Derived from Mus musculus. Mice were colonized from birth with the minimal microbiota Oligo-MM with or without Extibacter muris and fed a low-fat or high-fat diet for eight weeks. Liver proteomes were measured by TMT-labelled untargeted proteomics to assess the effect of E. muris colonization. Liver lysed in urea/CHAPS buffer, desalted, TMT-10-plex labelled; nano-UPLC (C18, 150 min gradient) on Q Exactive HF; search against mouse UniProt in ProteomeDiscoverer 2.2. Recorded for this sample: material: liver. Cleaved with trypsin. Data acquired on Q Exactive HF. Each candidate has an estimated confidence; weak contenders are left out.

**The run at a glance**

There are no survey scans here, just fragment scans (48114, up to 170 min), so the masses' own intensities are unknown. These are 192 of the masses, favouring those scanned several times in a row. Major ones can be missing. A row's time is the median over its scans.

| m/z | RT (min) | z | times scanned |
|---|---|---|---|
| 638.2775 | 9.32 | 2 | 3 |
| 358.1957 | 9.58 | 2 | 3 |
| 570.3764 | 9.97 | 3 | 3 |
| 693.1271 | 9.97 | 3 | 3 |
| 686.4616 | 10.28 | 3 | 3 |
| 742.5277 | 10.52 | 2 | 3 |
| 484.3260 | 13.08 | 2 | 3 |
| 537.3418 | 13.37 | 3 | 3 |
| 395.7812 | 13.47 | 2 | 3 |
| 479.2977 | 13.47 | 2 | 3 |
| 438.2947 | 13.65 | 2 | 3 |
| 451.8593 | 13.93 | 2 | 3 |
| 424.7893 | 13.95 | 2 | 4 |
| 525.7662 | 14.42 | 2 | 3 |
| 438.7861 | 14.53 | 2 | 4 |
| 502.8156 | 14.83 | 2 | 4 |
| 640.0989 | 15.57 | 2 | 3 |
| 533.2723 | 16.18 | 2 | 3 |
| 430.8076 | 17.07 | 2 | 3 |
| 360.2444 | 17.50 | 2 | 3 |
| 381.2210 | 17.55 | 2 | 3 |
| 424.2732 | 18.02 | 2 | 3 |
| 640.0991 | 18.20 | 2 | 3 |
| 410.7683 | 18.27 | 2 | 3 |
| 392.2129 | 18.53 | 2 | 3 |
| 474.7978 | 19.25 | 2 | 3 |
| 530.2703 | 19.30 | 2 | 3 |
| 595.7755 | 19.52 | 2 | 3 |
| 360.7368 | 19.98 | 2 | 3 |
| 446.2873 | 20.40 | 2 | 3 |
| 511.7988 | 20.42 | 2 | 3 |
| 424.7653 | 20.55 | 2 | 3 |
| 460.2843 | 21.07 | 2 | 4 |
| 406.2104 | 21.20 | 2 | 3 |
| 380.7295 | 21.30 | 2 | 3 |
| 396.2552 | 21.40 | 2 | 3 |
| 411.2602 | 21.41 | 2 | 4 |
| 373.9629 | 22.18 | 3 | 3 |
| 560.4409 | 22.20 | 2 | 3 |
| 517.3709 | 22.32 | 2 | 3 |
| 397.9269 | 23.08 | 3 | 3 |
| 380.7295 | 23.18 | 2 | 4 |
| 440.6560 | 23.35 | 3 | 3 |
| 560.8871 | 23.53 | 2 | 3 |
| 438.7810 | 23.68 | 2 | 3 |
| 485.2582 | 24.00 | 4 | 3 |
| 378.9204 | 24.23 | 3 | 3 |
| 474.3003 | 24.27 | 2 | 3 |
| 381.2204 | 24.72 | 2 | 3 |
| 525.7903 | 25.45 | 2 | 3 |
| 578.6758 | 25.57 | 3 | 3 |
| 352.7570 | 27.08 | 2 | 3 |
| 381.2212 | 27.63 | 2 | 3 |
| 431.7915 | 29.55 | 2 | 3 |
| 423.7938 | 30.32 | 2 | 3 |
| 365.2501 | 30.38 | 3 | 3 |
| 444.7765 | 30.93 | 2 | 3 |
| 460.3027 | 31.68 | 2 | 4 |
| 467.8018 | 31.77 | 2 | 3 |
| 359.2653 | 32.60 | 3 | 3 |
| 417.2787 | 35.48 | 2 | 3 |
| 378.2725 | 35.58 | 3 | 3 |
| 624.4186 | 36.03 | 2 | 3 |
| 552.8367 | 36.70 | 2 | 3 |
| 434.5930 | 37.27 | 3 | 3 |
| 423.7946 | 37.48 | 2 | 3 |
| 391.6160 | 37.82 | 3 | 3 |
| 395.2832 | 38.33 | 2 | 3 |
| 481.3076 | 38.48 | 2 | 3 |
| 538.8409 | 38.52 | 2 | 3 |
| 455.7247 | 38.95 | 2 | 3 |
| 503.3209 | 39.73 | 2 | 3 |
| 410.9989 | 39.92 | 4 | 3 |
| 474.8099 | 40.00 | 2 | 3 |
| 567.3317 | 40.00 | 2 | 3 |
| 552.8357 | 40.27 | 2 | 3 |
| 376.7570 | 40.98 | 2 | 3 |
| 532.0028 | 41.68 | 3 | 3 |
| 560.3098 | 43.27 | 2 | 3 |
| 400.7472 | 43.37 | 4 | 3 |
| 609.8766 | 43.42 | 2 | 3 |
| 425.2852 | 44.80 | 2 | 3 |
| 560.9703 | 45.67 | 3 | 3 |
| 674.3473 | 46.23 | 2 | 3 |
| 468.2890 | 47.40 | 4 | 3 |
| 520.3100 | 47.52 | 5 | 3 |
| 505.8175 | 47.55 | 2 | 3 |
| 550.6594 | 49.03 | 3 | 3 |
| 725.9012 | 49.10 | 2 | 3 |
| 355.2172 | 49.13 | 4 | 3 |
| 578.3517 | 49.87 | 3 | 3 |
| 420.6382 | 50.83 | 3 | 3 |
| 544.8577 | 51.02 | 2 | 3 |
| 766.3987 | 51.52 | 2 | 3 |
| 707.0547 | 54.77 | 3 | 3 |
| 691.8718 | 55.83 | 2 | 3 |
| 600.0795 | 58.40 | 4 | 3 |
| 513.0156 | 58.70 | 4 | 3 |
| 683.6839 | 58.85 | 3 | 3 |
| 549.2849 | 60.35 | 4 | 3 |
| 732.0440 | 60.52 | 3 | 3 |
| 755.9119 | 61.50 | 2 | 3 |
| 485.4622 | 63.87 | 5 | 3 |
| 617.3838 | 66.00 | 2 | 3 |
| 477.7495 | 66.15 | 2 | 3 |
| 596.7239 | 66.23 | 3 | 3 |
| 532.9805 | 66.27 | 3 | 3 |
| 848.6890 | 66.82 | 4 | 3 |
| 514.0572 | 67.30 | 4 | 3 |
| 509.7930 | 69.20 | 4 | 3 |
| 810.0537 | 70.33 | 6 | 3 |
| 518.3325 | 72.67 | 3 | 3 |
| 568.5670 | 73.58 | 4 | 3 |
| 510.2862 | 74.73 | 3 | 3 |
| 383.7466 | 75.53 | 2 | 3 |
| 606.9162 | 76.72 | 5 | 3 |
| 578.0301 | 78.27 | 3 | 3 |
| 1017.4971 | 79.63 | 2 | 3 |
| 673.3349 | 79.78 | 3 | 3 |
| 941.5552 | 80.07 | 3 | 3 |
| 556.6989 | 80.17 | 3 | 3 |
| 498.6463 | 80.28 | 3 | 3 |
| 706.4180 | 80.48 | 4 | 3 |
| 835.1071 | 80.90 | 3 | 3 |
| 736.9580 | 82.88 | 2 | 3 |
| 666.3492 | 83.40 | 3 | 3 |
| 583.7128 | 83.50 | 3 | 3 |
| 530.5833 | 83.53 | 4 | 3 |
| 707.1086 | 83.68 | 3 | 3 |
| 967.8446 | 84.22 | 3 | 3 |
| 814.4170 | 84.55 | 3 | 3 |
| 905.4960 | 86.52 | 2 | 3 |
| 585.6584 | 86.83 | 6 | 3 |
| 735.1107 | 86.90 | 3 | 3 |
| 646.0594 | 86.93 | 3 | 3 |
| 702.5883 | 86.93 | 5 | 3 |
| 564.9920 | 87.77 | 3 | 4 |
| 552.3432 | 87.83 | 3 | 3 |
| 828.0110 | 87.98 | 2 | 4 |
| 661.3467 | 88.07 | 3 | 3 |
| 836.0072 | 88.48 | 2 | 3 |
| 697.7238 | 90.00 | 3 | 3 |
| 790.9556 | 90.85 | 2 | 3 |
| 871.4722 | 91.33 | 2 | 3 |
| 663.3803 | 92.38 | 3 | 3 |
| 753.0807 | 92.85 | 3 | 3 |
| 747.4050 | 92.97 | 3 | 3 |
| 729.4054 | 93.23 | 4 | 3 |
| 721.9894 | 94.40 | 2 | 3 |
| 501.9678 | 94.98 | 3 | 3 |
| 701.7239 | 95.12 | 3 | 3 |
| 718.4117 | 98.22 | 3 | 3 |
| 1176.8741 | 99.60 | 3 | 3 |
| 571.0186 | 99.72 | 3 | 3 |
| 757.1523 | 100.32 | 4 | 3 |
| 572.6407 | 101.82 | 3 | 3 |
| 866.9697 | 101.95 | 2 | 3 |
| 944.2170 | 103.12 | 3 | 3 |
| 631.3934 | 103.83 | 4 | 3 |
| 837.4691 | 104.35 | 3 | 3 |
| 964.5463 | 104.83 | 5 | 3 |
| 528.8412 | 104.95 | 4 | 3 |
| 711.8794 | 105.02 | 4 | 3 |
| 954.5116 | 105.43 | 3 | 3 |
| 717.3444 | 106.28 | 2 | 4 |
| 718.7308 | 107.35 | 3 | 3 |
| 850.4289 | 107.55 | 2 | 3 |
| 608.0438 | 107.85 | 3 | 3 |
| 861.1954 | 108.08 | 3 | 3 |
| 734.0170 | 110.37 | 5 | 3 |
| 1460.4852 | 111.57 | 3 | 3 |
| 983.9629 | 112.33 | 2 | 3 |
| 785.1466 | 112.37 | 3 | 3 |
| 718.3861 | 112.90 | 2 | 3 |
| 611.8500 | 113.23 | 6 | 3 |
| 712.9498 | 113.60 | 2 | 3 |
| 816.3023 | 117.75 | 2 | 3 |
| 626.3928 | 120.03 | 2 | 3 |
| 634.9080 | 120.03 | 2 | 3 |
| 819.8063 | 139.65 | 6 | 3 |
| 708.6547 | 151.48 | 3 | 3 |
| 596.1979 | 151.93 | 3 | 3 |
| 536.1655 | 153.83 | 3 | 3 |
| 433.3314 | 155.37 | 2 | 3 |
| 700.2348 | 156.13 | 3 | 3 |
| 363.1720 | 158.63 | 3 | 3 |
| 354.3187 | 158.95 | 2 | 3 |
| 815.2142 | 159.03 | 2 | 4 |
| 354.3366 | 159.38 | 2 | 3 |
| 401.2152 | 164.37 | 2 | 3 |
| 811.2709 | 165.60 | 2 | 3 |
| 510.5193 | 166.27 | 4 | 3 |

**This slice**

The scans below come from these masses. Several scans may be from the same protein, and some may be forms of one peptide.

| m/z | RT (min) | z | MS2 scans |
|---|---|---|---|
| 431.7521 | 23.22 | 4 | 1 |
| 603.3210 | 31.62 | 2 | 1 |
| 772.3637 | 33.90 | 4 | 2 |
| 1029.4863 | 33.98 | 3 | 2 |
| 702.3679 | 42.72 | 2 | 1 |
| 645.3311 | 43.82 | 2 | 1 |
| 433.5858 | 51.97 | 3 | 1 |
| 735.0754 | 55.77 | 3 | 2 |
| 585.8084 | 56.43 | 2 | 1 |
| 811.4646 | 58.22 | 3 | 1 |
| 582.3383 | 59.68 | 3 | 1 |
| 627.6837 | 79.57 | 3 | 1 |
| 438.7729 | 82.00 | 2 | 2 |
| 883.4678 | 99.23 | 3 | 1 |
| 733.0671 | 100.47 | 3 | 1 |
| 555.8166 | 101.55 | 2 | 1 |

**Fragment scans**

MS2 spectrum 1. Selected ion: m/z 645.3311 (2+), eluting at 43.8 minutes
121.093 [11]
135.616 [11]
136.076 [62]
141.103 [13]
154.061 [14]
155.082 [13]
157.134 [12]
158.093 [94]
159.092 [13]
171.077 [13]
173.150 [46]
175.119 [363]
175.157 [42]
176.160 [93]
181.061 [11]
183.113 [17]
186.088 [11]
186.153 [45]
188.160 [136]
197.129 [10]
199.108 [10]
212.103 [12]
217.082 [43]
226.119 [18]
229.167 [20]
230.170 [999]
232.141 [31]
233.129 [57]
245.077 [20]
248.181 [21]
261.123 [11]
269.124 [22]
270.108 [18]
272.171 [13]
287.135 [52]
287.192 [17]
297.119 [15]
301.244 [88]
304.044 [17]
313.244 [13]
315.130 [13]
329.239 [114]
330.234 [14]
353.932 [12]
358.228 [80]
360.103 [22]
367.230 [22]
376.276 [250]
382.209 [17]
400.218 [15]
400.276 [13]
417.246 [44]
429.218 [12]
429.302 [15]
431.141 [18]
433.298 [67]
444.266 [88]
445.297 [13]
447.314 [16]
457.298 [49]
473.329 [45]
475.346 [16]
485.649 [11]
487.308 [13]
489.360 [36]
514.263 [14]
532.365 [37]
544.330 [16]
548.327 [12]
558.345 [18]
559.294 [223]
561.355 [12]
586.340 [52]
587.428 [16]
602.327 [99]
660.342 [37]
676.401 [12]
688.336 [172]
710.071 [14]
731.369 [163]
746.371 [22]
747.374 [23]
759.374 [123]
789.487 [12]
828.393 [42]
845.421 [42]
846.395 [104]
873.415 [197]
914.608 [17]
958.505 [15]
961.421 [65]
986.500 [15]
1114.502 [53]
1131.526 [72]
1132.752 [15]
Best hit: [TMT6plex]-VDDEANLER
Confidence: very strong, 99%
Labelled peaks: 175.119 y1; 417.246 y3; 602.327 y5; 731.369 y6; 846.395 y7; 961.421 y8; 329.239 b1; 444.266 b2; 559.294 b3; 688.336 b4; 759.374 b5; 873.415 b6; 986.500 b7; 158.093 y1-NH3; 287.135 y2-NH3; 400.218 y3-NH3; 514.263 y4-NH3; 828.393 y7-H2O; 301.244 a1; 660.342 a4; 845.421 a6; 958.505 a7; 297.119 int. EAN-H2O; 315.130 int. EAN; 360.103 int. DDE; 431.141 int. DDEA; 230.170 cleaved tag

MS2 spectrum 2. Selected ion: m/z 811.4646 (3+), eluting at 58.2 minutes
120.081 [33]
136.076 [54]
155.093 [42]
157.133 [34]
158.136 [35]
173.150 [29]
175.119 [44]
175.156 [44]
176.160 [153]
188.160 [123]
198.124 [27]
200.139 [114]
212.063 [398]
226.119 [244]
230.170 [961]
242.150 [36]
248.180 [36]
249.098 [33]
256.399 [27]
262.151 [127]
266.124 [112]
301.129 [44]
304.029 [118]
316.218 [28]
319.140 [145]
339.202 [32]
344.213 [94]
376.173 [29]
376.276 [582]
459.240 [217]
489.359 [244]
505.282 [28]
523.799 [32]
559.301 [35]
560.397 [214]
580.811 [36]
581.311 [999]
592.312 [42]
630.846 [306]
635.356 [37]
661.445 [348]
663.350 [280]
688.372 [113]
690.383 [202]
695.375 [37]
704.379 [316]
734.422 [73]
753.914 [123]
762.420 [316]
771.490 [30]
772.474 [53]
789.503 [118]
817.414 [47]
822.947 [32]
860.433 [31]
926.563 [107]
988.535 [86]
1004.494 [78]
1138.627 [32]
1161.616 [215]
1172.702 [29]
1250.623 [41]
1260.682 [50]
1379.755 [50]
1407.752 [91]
Best hit: [TMT6plex]-NDTK[TMT6plex]EDVFVHQTAIK[TMT6plex]
Confidence: very strong, 99%
Labelled peaks: 376.276 y1; 489.359 y2; 560.397 y3; 661.445 y4; 789.503 y5; 926.563 y6; 1172.702 y8; 344.213 b1; 459.240 b2; 523.799 b5²⁺; 1161.616 b6; 581.311 b6²⁺; 1260.682 b7; 630.846 b7²⁺; 1407.752 b8; 704.379 b8²⁺; 753.914 b9²⁺; 771.490 y5-H2O; 772.474 y5-NH3; 695.375 b8-H2O²⁺; 316.218 a1; 1379.755 a8; 266.124 int. HQ; 120.081 Imm-F; 230.170 cleaved tag

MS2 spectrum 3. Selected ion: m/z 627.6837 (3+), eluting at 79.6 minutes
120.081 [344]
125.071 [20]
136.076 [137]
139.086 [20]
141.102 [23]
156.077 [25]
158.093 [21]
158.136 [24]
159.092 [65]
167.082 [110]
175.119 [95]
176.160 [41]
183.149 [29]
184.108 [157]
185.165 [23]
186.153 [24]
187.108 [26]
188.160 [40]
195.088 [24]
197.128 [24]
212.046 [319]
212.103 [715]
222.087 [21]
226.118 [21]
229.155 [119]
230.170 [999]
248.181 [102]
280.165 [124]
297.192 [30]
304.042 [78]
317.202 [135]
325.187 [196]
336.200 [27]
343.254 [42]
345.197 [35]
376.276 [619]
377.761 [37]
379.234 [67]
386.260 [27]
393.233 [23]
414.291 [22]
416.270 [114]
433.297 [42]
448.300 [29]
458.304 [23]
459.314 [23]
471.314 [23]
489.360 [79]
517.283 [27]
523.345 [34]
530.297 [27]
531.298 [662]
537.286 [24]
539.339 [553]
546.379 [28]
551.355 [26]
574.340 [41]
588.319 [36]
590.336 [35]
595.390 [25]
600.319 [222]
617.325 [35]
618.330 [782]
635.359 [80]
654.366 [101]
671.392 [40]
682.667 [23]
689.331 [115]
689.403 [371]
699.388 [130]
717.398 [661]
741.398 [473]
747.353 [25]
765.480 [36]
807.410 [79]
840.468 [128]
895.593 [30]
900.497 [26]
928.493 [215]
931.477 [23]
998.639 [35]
Best hit: [TMT6plex]-SVDSVPNLVSDYK[TMT6plex]
Confidence: very strong, 99%
Labelled peaks: 376.276 y1; 539.339 y2; 654.366 y3; 741.398 y4; 840.468 y5; 317.202 b1; 416.270 b2; 531.298 b3; 618.330 b4; 717.398 b5; 928.493 b7; 600.319 b4-H2O; 699.388 b5-H2O; 590.336 a4; 689.403 a5; 900.497 a7; 184.108 int. PN-CO; 187.108 int. SV; 197.128 int. VP; 212.103 int. PN; 325.187 int. PNL; 136.076 Imm-Y; 230.170 cleaved tag

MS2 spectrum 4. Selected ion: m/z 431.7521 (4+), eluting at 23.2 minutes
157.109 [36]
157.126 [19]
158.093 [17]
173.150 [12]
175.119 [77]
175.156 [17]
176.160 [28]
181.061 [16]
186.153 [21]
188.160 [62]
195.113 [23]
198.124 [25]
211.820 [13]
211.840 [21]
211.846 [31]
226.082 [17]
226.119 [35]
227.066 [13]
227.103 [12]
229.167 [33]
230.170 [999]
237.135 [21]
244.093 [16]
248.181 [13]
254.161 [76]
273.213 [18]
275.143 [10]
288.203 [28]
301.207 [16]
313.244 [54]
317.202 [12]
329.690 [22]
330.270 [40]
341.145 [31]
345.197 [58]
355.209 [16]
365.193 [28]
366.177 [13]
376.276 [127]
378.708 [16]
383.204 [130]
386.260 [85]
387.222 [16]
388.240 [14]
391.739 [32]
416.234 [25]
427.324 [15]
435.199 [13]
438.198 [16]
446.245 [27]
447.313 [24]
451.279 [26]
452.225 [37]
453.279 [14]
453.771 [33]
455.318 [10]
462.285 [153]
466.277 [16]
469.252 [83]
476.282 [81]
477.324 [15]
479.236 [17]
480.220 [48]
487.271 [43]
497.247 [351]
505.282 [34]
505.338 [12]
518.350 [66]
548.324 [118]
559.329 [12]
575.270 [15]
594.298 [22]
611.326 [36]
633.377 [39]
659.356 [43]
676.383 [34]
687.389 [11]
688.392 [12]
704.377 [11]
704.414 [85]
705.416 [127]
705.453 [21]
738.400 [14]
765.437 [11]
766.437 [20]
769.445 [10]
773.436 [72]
Best hit: RPENPK[TMT6plex]PQDGK[TMT6plex]
Confidence: very strong, 99%
Labelled peaks: 376.276 y1; 548.324 y3; 676.383 y4; 773.436 y5; 387.222 y5²⁺; 254.161 b2; 383.204 b3; 497.247 b4; 594.298 b5; 476.282 b6²⁺; 659.356 y4-NH3; 329.690 y4-H2O²⁺; 378.708 y5-NH3²⁺; 237.135 b2-NH3; 365.193 b3-H2O; 366.177 b3-NH3; 479.236 b4-H2O; 480.220 b4-NH3; 355.209 a3; 469.252 a4; 341.145 int. PEN; 438.198 int. PENP; 230.170 cleaved tag

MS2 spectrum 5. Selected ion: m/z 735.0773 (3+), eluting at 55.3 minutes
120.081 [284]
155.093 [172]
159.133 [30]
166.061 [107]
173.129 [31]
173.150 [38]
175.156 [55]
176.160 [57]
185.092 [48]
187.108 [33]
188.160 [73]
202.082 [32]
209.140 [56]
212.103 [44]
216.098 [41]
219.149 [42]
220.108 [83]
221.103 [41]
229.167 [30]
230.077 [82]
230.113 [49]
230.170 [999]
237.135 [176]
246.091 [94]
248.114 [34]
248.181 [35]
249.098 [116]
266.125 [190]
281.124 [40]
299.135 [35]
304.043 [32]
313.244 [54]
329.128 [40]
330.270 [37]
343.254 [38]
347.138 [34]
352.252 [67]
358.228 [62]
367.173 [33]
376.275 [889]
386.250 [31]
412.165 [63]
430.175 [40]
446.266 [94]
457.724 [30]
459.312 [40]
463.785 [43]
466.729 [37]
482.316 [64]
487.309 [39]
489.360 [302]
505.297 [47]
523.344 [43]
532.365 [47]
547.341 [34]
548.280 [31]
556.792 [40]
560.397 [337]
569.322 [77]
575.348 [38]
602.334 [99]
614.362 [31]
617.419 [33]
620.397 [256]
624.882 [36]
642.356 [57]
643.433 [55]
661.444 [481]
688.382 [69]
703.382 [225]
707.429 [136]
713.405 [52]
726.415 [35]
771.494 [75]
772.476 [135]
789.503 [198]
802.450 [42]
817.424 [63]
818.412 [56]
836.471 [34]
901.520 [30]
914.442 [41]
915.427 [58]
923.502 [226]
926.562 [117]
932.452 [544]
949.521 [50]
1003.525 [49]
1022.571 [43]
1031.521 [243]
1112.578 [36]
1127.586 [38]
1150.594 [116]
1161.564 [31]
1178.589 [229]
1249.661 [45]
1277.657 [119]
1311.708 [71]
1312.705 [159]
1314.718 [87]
Against scan 2, the neutral mass is about 229.16 Da lighter. Shared peaks include that scan's y1, y2, y3, y4, y5 and y6. Shifted by that mass, divided by the ion's charge: that scan's b2 to 230.077, b6 to 932.452, b6²⁺ to 466.729, b7 to 1031.521, b8 to 1178.589.
Best hit: NDTK[TMT6plex]EDVFVHQTAIK[TMT6plex]
Confidence: very strong, 99%
Labelled peaks: 376.275 y1; 489.360 y2; 560.397 y3; 661.444 y4; 789.503 y5; 926.562 y6; 463.785 y6²⁺; 230.077 b2; 688.382 b4; 817.424 b5; 932.452 b6; 466.729 b6²⁺; 1031.521 b7; 1178.589 b8; 1277.657 b9; 643.433 y4-H2O; 771.494 y5-H2O; 772.476 y5-NH3; 386.250 y5-H2O²⁺; 914.442 b6-H2O; 915.427 b6-NH3; 457.724 b6-H2O²⁺; 1161.564 b8-NH3; 202.082 a2; 1003.525 a7; 1150.594 a8; 1249.661 a9; 209.140 int. VH-CO; 212.103 int. QT-H2O; 230.113 int. QT; 237.135 int. VH; 266.125 int. HQ; 367.173 int. HQT; 459.312 int. TK[TMT6plex]; 487.309 int. K[TMT6plex]E; 602.334 int. K[TMT6plex]ED; 703.382 int. DTK[TMT6plex]E; 120.081 Imm-F; 230.170 cleaved tag

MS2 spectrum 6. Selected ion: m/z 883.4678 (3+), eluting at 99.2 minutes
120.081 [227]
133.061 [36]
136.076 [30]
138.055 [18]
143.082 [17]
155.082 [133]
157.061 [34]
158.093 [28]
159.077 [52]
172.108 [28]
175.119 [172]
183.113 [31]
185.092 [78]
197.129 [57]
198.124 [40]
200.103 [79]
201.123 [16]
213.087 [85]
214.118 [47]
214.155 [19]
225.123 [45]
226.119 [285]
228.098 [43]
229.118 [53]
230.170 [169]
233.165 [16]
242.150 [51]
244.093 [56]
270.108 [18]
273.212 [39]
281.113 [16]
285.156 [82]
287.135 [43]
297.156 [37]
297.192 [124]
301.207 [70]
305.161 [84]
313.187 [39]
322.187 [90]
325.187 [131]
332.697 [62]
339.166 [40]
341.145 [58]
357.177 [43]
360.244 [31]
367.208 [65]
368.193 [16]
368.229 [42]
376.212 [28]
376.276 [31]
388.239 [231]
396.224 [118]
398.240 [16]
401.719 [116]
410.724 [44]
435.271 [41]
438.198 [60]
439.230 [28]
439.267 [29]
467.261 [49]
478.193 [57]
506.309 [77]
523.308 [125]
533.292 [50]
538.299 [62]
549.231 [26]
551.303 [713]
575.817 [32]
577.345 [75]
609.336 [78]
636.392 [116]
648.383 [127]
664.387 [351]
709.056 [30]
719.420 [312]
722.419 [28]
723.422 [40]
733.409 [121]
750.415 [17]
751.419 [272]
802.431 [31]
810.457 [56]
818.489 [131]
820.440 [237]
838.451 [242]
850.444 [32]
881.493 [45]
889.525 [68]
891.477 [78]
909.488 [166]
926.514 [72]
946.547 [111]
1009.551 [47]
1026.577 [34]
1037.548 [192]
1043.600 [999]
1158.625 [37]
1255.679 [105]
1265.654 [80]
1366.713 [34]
Best hit: [TMT6plex]-ASYISSAQLDQPDPGAVAAAAIFR
Confidence: very strong, 99%
Labelled peaks: 175.119 y1; 322.187 y2; 435.271 y3; 506.309 y4; 577.345 y5; 648.383 y6; 719.420 y7; 818.489 y8; 889.525 y9; 946.547 y10; 1043.600 y11; 1158.625 y12; 1255.679 y13; 301.207 b1; 388.239 b2; 551.303 b3; 664.387 b4; 751.419 b5; 838.451 b6; 909.488 b7; 1037.548 b8; 1265.654 b10; 158.093 y1-NH3; 305.161 y2-NH3; 1026.577 y11-NH3; 1366.713 y14-NH3; 533.292 b3-H2O; 733.409 b5-H2O; 820.440 b6-H2O; 891.477 b7-H2O; 273.212 a1; 360.244 a2; 523.308 a3; 636.392 a4; 723.422 a5; 810.457 a6; 881.493 a7; 1009.551 a8; 143.082 int. AA; 155.082 int. PG; 159.077 int. SA; 172.108 int. AQ-CO; 183.113 int. IS-H2O; 185.092 int. PD-CO; 198.124 int. QP-CO; 200.103 int. AQ; 201.123 int. IS; 213.087 int. PD; 214.118 int. AAA; 214.155 int. QL-CO; 226.119 int. QP; 229.118 int. LD; 242.150 int. QL; 244.093 int. DQ; 270.108 int. DPG; 285.156 int. AAAA; 287.135 int. SAQ; 313.187 int. AQL; 325.187 int. PGAV; 341.145 int. DQP; 357.177 int. QLD; 396.224 int. PGAVA; 438.198 int. QPDP; 467.261 int. PGAVAA; 120.081 Imm-F; 136.076 Imm-Y; 230.170 cleaved tag

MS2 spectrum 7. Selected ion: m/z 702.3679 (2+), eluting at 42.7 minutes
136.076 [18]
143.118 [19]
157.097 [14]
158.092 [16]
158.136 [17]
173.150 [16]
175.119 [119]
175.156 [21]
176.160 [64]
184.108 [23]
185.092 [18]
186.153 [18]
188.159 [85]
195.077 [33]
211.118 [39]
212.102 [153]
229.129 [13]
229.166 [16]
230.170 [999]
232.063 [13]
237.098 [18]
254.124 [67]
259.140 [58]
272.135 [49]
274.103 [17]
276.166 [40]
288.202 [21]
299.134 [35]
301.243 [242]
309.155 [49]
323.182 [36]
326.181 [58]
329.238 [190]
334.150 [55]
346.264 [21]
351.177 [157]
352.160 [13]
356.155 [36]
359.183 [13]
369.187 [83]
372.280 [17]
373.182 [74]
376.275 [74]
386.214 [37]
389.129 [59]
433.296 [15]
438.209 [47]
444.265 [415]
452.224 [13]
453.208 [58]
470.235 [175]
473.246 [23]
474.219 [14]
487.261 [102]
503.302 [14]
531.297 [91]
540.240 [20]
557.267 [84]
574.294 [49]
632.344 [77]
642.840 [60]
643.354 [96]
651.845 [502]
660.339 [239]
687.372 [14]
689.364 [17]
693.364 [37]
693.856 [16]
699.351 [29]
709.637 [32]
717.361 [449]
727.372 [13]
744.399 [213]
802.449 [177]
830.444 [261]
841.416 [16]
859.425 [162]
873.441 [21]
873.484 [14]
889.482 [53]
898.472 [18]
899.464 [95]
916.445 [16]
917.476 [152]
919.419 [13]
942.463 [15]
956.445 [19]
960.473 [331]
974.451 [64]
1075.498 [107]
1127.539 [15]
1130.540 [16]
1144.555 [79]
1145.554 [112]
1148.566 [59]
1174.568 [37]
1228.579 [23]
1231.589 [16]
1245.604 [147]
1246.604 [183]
Best hit: [TMT6plex]-VDSEGISPNRT
Confidence: very strong, 99%
Labelled peaks: 276.166 y2; 487.261 y4; 574.294 y5; 687.372 y6; 744.399 y7; 873.441 y8; 960.473 y9; 1075.498 y10; 329.238 b1; 444.265 b2; 531.297 b3; 660.339 b4; 717.361 b5; 830.444 b6; 917.476 b7; 642.840 b10²⁺; 259.140 y2-NH3; 373.182 y3-NH3; 470.235 y4-NH3; 557.267 y5-NH3; 727.372 y7-NH3; 942.463 y9-H2O; 699.351 b5-H2O; 899.464 b7-H2O; 301.243 a1; 503.302 a3; 632.344 a4; 689.364 a5; 802.449 a6; 889.482 a7; 693.364 prec-H2O²⁺; 693.856 prec-NH3²⁺; 157.097 int. SP-CO; 184.108 int. PN-CO; 185.092 int. SP; 212.102 int. PN; 274.103 int. SEG; 299.134 int. SPN; 389.129 int. DSEG; 230.170 cleaved tag

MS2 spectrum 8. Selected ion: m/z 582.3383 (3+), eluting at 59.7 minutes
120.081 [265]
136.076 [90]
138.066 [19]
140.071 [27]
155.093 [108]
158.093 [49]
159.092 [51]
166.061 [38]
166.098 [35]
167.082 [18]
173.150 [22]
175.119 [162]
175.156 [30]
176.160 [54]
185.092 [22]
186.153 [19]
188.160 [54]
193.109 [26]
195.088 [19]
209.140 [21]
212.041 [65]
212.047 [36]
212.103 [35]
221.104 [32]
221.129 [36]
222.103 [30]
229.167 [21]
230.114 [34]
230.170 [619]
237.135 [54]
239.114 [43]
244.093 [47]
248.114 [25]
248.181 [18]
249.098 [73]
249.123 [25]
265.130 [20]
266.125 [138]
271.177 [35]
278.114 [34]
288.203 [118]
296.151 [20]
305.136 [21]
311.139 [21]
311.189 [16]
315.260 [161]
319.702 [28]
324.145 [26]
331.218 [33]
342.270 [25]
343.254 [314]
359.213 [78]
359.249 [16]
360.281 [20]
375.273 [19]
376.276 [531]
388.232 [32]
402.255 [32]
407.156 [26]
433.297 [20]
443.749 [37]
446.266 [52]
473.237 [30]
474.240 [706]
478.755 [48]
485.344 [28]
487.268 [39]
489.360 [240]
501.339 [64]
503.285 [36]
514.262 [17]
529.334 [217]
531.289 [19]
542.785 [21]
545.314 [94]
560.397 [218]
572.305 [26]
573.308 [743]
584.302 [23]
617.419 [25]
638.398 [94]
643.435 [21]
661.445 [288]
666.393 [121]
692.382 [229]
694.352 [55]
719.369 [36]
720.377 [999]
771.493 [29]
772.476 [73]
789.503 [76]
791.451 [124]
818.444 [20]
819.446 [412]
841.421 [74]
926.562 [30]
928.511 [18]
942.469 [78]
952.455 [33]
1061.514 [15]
Compared with scan 5, this peptide measures about 458.22 Da lighter. Shared peaks include scan 5's y1, y2, y3, y4, y5 and y6. Moved by the same mass: that scan's b5 to 359.213 (b1 here), b6 to 474.240 (b2 here), b7 to 573.308 (b3 here), b8 to 720.377 (b4 here), b9 to 819.446 (b5 here).
Best hit: [TMT6plex]-EDVFVHQTAIK[TMT6plex]
Confidence: very strong, 99%
Labelled peaks: 376.276 y1; 489.360 y2; 560.397 y3; 661.445 y4; 789.503 y5; 926.562 y6; 359.213 b1; 474.240 b2; 573.308 b3; 720.377 b4; 819.446 b5; 478.755 b6²⁺; 542.785 b7²⁺; 359.249 y1-NH3; 643.435 y4-H2O; 771.493 y5-H2O; 772.476 y5-NH3; 584.302 b8-H2O²⁺; 331.218 a1; 545.314 a3; 692.382 a4; 791.451 a5; 209.140 int. VH-CO; 212.103 int. QT-H2O; 230.114 int. QT; 237.135 int. VH; 266.125 int. HQ; 120.081 Imm-F; 230.170 cleaved tag

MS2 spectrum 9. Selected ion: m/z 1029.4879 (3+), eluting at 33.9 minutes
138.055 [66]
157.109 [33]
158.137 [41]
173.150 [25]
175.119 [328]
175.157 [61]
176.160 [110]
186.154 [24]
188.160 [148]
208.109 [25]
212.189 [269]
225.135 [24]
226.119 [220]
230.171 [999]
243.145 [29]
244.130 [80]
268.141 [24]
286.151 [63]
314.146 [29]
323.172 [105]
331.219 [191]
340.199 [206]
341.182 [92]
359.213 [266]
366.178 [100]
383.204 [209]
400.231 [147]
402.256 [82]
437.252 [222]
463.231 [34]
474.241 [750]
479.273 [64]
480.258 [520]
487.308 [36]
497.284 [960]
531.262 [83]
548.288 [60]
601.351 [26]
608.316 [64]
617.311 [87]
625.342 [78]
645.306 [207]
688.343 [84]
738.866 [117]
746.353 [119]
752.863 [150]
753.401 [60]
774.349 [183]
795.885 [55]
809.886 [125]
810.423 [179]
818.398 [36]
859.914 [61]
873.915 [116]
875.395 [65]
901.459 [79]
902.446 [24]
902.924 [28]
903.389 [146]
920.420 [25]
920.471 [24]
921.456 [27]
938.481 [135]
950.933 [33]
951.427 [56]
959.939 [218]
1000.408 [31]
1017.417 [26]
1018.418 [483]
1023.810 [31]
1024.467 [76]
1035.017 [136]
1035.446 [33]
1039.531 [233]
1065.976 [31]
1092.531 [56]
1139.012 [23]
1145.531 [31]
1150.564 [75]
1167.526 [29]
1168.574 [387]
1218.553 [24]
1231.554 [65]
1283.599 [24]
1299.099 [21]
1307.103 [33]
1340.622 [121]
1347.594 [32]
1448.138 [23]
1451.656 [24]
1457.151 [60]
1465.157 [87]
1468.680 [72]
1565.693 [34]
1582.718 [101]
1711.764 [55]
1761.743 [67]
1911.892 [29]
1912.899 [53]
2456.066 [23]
Best hit: [TMT6plex]-EDGNEEDK[TMT6plex]ENQGDETQGQQPPQR
Confidence: strong, 90%
Labelled peaks: 175.119 y1; 400.231 y3; 497.284 y4; 625.342 y5; 753.401 y6; 810.423 y7; 938.481 y8; 1039.531 y9; 1168.574 y10; 1283.599 y11; 1340.622 y12; 1468.680 y13; 1582.718 y14; 1711.764 y15; 1035.017 y16²⁺; 1092.531 y17²⁺; 1307.103 y21²⁺; 359.213 b1; 474.241 b2; 531.262 b3; 645.306 b4; 774.349 b5; 903.389 b6; 1018.418 b7; 688.343 b8²⁺; 752.863 b9²⁺; 809.886 b10²⁺; 873.915 b11²⁺; 959.939 b13²⁺; 1024.467 b14²⁺; 1139.012 b16²⁺; 1167.526 b17²⁺; 1231.554 b18²⁺; 157.109 y1-H2O; 286.151 y2-NH3; 383.204 y3-NH3; 479.273 y4-H2O; 480.258 y4-NH3; 608.316 y5-NH3; 921.456 y8-NH3; 1150.564 y10-H2O; 1451.656 y13-NH3; 1565.693 y14-NH3; 1000.408 b7-H2O; 950.933 b13-H2O²⁺; 951.427 b13-NH3²⁺; 1065.976 b15-H2O²⁺; 331.219 a1; 617.311 a4; 746.353 a5; 875.395 a6; 1023.810 prec-NH3³⁺; 226.119 int. QP; 314.146 int. QGQ; 323.172 int. QPP; 487.308 int. K[TMT6plex]E; 601.351 int. K[TMT6plex]EN; 230.171 cleaved tag

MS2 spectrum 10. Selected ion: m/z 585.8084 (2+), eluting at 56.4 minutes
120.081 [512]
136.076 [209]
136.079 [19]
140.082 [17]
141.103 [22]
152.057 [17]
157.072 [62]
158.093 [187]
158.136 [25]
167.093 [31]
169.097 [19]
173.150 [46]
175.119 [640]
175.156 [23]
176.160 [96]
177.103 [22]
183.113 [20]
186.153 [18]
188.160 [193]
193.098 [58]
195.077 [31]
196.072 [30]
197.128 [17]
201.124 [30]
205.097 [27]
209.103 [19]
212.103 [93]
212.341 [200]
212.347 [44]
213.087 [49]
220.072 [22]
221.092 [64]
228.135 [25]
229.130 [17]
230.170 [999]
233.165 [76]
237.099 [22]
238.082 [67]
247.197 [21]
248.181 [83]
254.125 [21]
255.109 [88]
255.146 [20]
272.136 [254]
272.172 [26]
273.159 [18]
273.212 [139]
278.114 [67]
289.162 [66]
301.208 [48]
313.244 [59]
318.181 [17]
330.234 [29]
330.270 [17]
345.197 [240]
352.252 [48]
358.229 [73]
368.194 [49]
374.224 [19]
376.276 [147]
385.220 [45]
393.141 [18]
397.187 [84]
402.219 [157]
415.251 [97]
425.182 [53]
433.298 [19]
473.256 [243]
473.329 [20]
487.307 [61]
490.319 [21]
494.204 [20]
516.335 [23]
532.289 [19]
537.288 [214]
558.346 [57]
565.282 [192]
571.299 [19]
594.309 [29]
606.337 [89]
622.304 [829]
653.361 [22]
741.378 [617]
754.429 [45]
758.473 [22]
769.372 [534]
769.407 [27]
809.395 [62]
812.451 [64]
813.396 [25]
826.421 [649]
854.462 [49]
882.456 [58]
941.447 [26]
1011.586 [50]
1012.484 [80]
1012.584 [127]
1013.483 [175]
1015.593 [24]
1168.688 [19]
Best hit: [TMT6plex]-N[Deamidated]GYGFINR
Confidence: very strong, 99%
Labelled peaks: 175.119 y1; 289.162 y2; 606.337 y5; 769.407 y6; 826.421 y7; 345.197 b1; 402.219 b2; 565.282 b3; 622.304 b4; 769.372 b5; 882.456 b6; 158.093 y1-NH3; 272.136 y2-NH3; 385.220 y3-NH3; 532.289 y4-NH3; 809.395 y7-NH3; 374.224 a2; 537.288 a3; 594.309 a4; 741.378 a5; 854.462 a6; 177.103 int. GF-CO; 193.098 int. GY-CO; 205.097 int. GF; 221.092 int. GY; 228.135 int. IN; 278.114 int. GYG; 318.181 int. GFI; 425.182 int. GYGF; 120.081 Imm-F; 136.076 Imm-Y; 230.170 cleaved tag

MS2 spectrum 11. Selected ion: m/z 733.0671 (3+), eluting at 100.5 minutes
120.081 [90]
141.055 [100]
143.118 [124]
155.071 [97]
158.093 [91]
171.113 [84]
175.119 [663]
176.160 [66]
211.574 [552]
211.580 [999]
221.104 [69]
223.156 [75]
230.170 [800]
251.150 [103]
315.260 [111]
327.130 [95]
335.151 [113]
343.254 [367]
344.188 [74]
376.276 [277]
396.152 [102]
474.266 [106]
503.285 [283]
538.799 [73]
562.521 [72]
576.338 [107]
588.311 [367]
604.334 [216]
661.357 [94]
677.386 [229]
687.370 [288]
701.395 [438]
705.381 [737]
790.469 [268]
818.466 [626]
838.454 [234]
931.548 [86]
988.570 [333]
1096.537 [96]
Best hit: [TMT6plex]-IC[Carbamidomethyl]TTLIGLEEHLNALDR
Confidence: very strong, 99%
Labelled peaks: 175.119 y1; 474.266 y4; 588.311 y5; 701.395 y6; 838.454 y7; 1096.537 y9; 343.254 b1; 503.285 b2; 604.334 b3; 705.381 b4; 818.466 b5; 931.548 b6; 988.570 b7; 158.093 y1-NH3; 687.370 b4-H2O; 315.260 a1; 576.338 a3; 677.386 a4; 790.469 a5; 143.118 int. IG-CO; 171.113 int. IG; 223.156 int. HL-CO; 251.150 int. HL; 396.152 int. EEH; 230.170 cleaved tag

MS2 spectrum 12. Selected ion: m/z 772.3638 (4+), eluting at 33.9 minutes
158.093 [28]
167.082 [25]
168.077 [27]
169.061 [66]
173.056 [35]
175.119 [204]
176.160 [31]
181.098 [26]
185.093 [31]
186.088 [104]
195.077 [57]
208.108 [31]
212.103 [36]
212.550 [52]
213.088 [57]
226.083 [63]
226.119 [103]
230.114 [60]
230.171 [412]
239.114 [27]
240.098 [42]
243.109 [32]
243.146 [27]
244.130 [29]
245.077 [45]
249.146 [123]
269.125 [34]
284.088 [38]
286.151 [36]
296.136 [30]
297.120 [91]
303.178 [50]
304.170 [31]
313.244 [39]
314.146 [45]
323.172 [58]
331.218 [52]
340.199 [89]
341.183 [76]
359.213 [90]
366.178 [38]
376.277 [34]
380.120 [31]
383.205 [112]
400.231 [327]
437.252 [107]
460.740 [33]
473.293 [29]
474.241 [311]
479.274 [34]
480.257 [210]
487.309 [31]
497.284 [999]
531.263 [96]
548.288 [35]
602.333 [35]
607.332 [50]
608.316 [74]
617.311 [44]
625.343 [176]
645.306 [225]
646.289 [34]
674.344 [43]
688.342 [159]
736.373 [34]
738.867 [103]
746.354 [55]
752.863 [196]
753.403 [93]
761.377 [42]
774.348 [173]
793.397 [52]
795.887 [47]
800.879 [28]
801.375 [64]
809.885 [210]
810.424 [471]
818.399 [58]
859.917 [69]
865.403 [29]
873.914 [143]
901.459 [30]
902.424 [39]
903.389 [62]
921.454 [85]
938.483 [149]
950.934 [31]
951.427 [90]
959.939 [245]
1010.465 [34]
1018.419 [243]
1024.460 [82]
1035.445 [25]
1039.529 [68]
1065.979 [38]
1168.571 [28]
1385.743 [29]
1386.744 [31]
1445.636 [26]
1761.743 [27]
Same neutral mass as scan 9, in a different charge state and at about the same time. The peaks in common include scan 9's y3, y4, y5, y6, y7, y8, y9 and y10.
Best hit: [TMT6plex]-EDGNEEDK[TMT6plex]ENQGDETQGQQPPQR
Confidence: very strong, 99%
Labelled peaks: 175.119 y1; 303.178 y2; 400.231 y3; 497.284 y4; 249.146 y4²⁺; 625.343 y5; 753.403 y6; 810.424 y7; 938.483 y8; 1039.529 y9; 1168.571 y10; 359.213 b1; 474.241 b2; 531.263 b3; 645.306 b4; 774.348 b5; 903.389 b6; 1018.419 b7; 688.342 b8²⁺; 752.863 b9²⁺; 809.885 b10²⁺; 873.914 b11²⁺; 902.424 b12²⁺; 959.939 b13²⁺; 1024.460 b14²⁺; 158.093 y1-NH3; 286.151 y2-NH3; 383.205 y3-NH3; 479.274 y4-H2O; 480.257 y4-NH3; 608.316 y5-NH3; 736.373 y6-NH3; 793.397 y7-NH3; 921.454 y8-NH3; 800.879 b10-H2O²⁺; 801.375 b10-NH3²⁺; 865.403 b11-NH3²⁺; 950.934 b13-H2O²⁺; 951.427 b13-NH3²⁺; 1065.979 b15-H2O²⁺; 331.218 a1; 617.311 a4; 746.354 a5; 173.056 int. DG; 186.088 int. QG; 212.103 int. TQ-H2O; 226.119 int. QP; 230.114 int. TQ; 243.109 int. NQ; 245.077 int. ED; 314.146 int. QGQ; 323.172 int. QPP; 473.293 int. DK[TMT6plex]; 487.309 int. K[TMT6plex]E; 602.333 int. EDK[TMT6plex]; 230.171 cleaved tag

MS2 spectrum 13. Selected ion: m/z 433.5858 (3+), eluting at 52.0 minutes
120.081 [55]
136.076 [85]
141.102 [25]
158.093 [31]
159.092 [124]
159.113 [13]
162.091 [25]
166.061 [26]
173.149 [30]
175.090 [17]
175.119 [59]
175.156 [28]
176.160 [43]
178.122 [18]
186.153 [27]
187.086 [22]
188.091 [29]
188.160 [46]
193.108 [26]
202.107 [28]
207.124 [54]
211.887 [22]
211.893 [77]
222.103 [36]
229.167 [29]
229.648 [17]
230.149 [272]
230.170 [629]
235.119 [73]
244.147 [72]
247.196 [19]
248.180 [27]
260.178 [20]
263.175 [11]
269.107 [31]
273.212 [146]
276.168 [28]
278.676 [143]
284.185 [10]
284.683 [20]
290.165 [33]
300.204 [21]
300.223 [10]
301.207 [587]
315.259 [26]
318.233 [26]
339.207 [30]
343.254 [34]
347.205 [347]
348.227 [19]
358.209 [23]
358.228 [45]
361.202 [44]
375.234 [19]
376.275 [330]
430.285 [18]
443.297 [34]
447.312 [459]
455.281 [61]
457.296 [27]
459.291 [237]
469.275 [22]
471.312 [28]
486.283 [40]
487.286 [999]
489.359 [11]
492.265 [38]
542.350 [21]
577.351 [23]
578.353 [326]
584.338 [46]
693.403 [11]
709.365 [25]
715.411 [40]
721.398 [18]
Best hit: [TMT6plex]-AWPHMAK[TMT6plex]
Confidence: very strong, 99%
Labelled peaks: 376.275 y1; 447.312 y2; 578.353 y3; 715.411 y4; 358.209 y4²⁺; 301.207 b1; 487.286 b2; 584.338 b3; 721.398 b4; 361.202 b4²⁺; 430.285 y2-NH3; 469.275 b2-H2O; 273.212 a1; 459.291 a2; 693.403 a4; 207.124 int. PH-CO; 235.119 int. PH; 269.107 int. HM; 159.092 Imm-W; 230.170 cleaved tag

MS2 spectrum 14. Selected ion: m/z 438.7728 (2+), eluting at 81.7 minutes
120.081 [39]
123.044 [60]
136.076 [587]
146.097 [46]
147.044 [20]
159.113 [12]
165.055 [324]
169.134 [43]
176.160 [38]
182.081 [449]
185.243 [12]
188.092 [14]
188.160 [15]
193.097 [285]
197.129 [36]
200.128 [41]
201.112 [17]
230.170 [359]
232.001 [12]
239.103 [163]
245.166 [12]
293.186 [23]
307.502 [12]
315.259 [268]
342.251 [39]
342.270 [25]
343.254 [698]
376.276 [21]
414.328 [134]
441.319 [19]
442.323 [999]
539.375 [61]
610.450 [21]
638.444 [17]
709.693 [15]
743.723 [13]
Best hit: unassigned

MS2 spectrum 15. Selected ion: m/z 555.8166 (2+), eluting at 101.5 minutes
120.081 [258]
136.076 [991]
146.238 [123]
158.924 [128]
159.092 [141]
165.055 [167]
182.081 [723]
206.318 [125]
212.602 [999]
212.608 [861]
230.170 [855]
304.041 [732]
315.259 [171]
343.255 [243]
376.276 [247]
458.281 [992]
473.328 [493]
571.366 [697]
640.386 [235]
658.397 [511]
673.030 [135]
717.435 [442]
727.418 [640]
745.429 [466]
Best hit: [TMT6plex]-LDLSSLAY
Confidence: very strong, 99%
Labelled peaks: 182.081 y1; 343.255 b1; 458.281 b2; 571.366 b3; 658.397 b4; 745.429 b5; 640.386 b4-H2O; 727.418 b5-H2O; 315.259 a1; 717.435 a5; 136.076 Imm-Y; 230.170 cleaved tag

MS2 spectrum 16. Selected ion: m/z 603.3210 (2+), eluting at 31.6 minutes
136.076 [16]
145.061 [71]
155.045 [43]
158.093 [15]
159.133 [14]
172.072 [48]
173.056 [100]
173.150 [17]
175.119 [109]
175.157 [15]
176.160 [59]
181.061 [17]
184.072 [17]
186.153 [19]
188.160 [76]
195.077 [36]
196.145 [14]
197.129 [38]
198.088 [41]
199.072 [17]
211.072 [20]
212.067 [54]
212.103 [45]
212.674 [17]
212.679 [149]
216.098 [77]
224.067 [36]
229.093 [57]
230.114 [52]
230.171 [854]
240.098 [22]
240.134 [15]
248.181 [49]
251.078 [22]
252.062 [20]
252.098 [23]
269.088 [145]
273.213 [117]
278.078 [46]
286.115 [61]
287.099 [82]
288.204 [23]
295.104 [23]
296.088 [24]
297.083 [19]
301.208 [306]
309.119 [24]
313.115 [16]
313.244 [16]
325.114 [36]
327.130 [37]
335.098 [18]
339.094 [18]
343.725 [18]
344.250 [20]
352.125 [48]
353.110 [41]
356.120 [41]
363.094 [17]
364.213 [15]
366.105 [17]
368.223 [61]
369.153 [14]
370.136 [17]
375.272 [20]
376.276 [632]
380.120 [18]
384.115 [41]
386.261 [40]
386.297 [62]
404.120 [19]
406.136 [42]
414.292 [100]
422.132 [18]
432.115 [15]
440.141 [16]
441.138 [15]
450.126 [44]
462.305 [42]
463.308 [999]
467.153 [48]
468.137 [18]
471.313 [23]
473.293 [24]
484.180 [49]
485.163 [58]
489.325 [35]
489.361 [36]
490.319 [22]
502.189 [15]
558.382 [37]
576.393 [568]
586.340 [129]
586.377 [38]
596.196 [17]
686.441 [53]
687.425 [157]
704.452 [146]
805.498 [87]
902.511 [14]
Best hit: DGNNTQLSK[TMT6plex]
Confidence: very strong, 99%
Labelled peaks: 376.276 y1; 463.308 y2; 576.393 y3; 704.452 y4; 805.498 y5; 173.056 b2; 287.099 b3; 502.189 b5; 558.382 y3-H2O; 686.441 y4-H2O; 687.425 y4-NH3; 343.725 y4-H2O²⁺; 902.511 y6-NH3; 155.045 b2-H2O; 269.088 b3-H2O; 384.115 b4-NH3; 484.180 b5-H2O; 485.163 b5-NH3; 145.061 a2; 172.072 int. GN; 198.088 int. NT-H2O; 212.103 int. TQ-H2O; 216.098 int. NT; 229.093 int. NN; 230.114 int. TQ; 286.115 int. GNN; 230.171 cleaved tag

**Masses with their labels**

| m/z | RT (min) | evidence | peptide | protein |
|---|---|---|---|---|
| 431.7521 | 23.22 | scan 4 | RPENPK[TMT6plex]PQDGK[TMT6plex] | Ybx1 |
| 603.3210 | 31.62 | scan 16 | DGNNTQLSK[TMT6plex] | S100a11 |
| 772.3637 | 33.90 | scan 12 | [TMT6plex]-EDGNEEDK[TMT6plex]ENQGDETQGQQPPQR | Ybx1 |
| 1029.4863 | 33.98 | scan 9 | [TMT6plex]-EDGNEEDK[TMT6plex]ENQGDETQGQQPPQR | Ybx1 |
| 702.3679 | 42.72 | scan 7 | [TMT6plex]-VDSEGISPNRT | Hsd17b4 |
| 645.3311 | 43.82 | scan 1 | [TMT6plex]-VDDEANLER | Adh4 |
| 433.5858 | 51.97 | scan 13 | [TMT6plex]-AWPHMAK[TMT6plex] | Tkfc |
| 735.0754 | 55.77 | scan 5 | NDTK[TMT6plex]EDVFVHQTAIK[TMT6plex] | Ybx1 (or a close relative) |
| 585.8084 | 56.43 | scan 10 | [TMT6plex]-N[Deamidated]GYGFINR | Ybx1 (or a close relative) |
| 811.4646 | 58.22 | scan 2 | [TMT6plex]-NDTK[TMT6plex]EDVFVHQTAIK[TMT6plex] | Ybx1 (or a close relative) |
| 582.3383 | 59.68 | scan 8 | [TMT6plex]-EDVFVHQTAIK[TMT6plex] | Ybx1 (or a close relative) |
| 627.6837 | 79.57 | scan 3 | [TMT6plex]-SVDSVPNLVSDYK[TMT6plex] | Adh4 |
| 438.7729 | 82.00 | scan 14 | unknown | - |
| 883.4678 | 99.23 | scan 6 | [TMT6plex]-ASYISSAQLDQPDPGAVAAAAIFR | Tkfc |
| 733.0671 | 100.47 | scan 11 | [TMT6plex]-IC[Carbamidomethyl]TTLIGLEEHLNALDR | Tkfc |
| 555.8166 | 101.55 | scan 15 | [TMT6plex]-LDLSSLAY | Fxn |

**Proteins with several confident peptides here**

- Scans 1 and 3: 2 peptides of All-trans-retinol dehydrogenase [NAD(+)] ADH4 (Adh4, Q9QYY9). These scans cover residues 165-173 and 327-339 of its 377 residues.
- Scans 2, 4, 5, 8, 9, 10 and 12: 5 peptides of Y-box-binding protein 1 (Ybx1, P62960). These scans cover residues 68-90, 255-277 and 289-299 of its 322 residues. 3 of the peptides could also come from a close relative.
- Scans 6, 11 and 13: 3 peptides of Triokinase/FMN cyclase (Tkfc, Q8VC30). These scans cover residues 335-341, 381-397 and 544-567 of its 578 residues.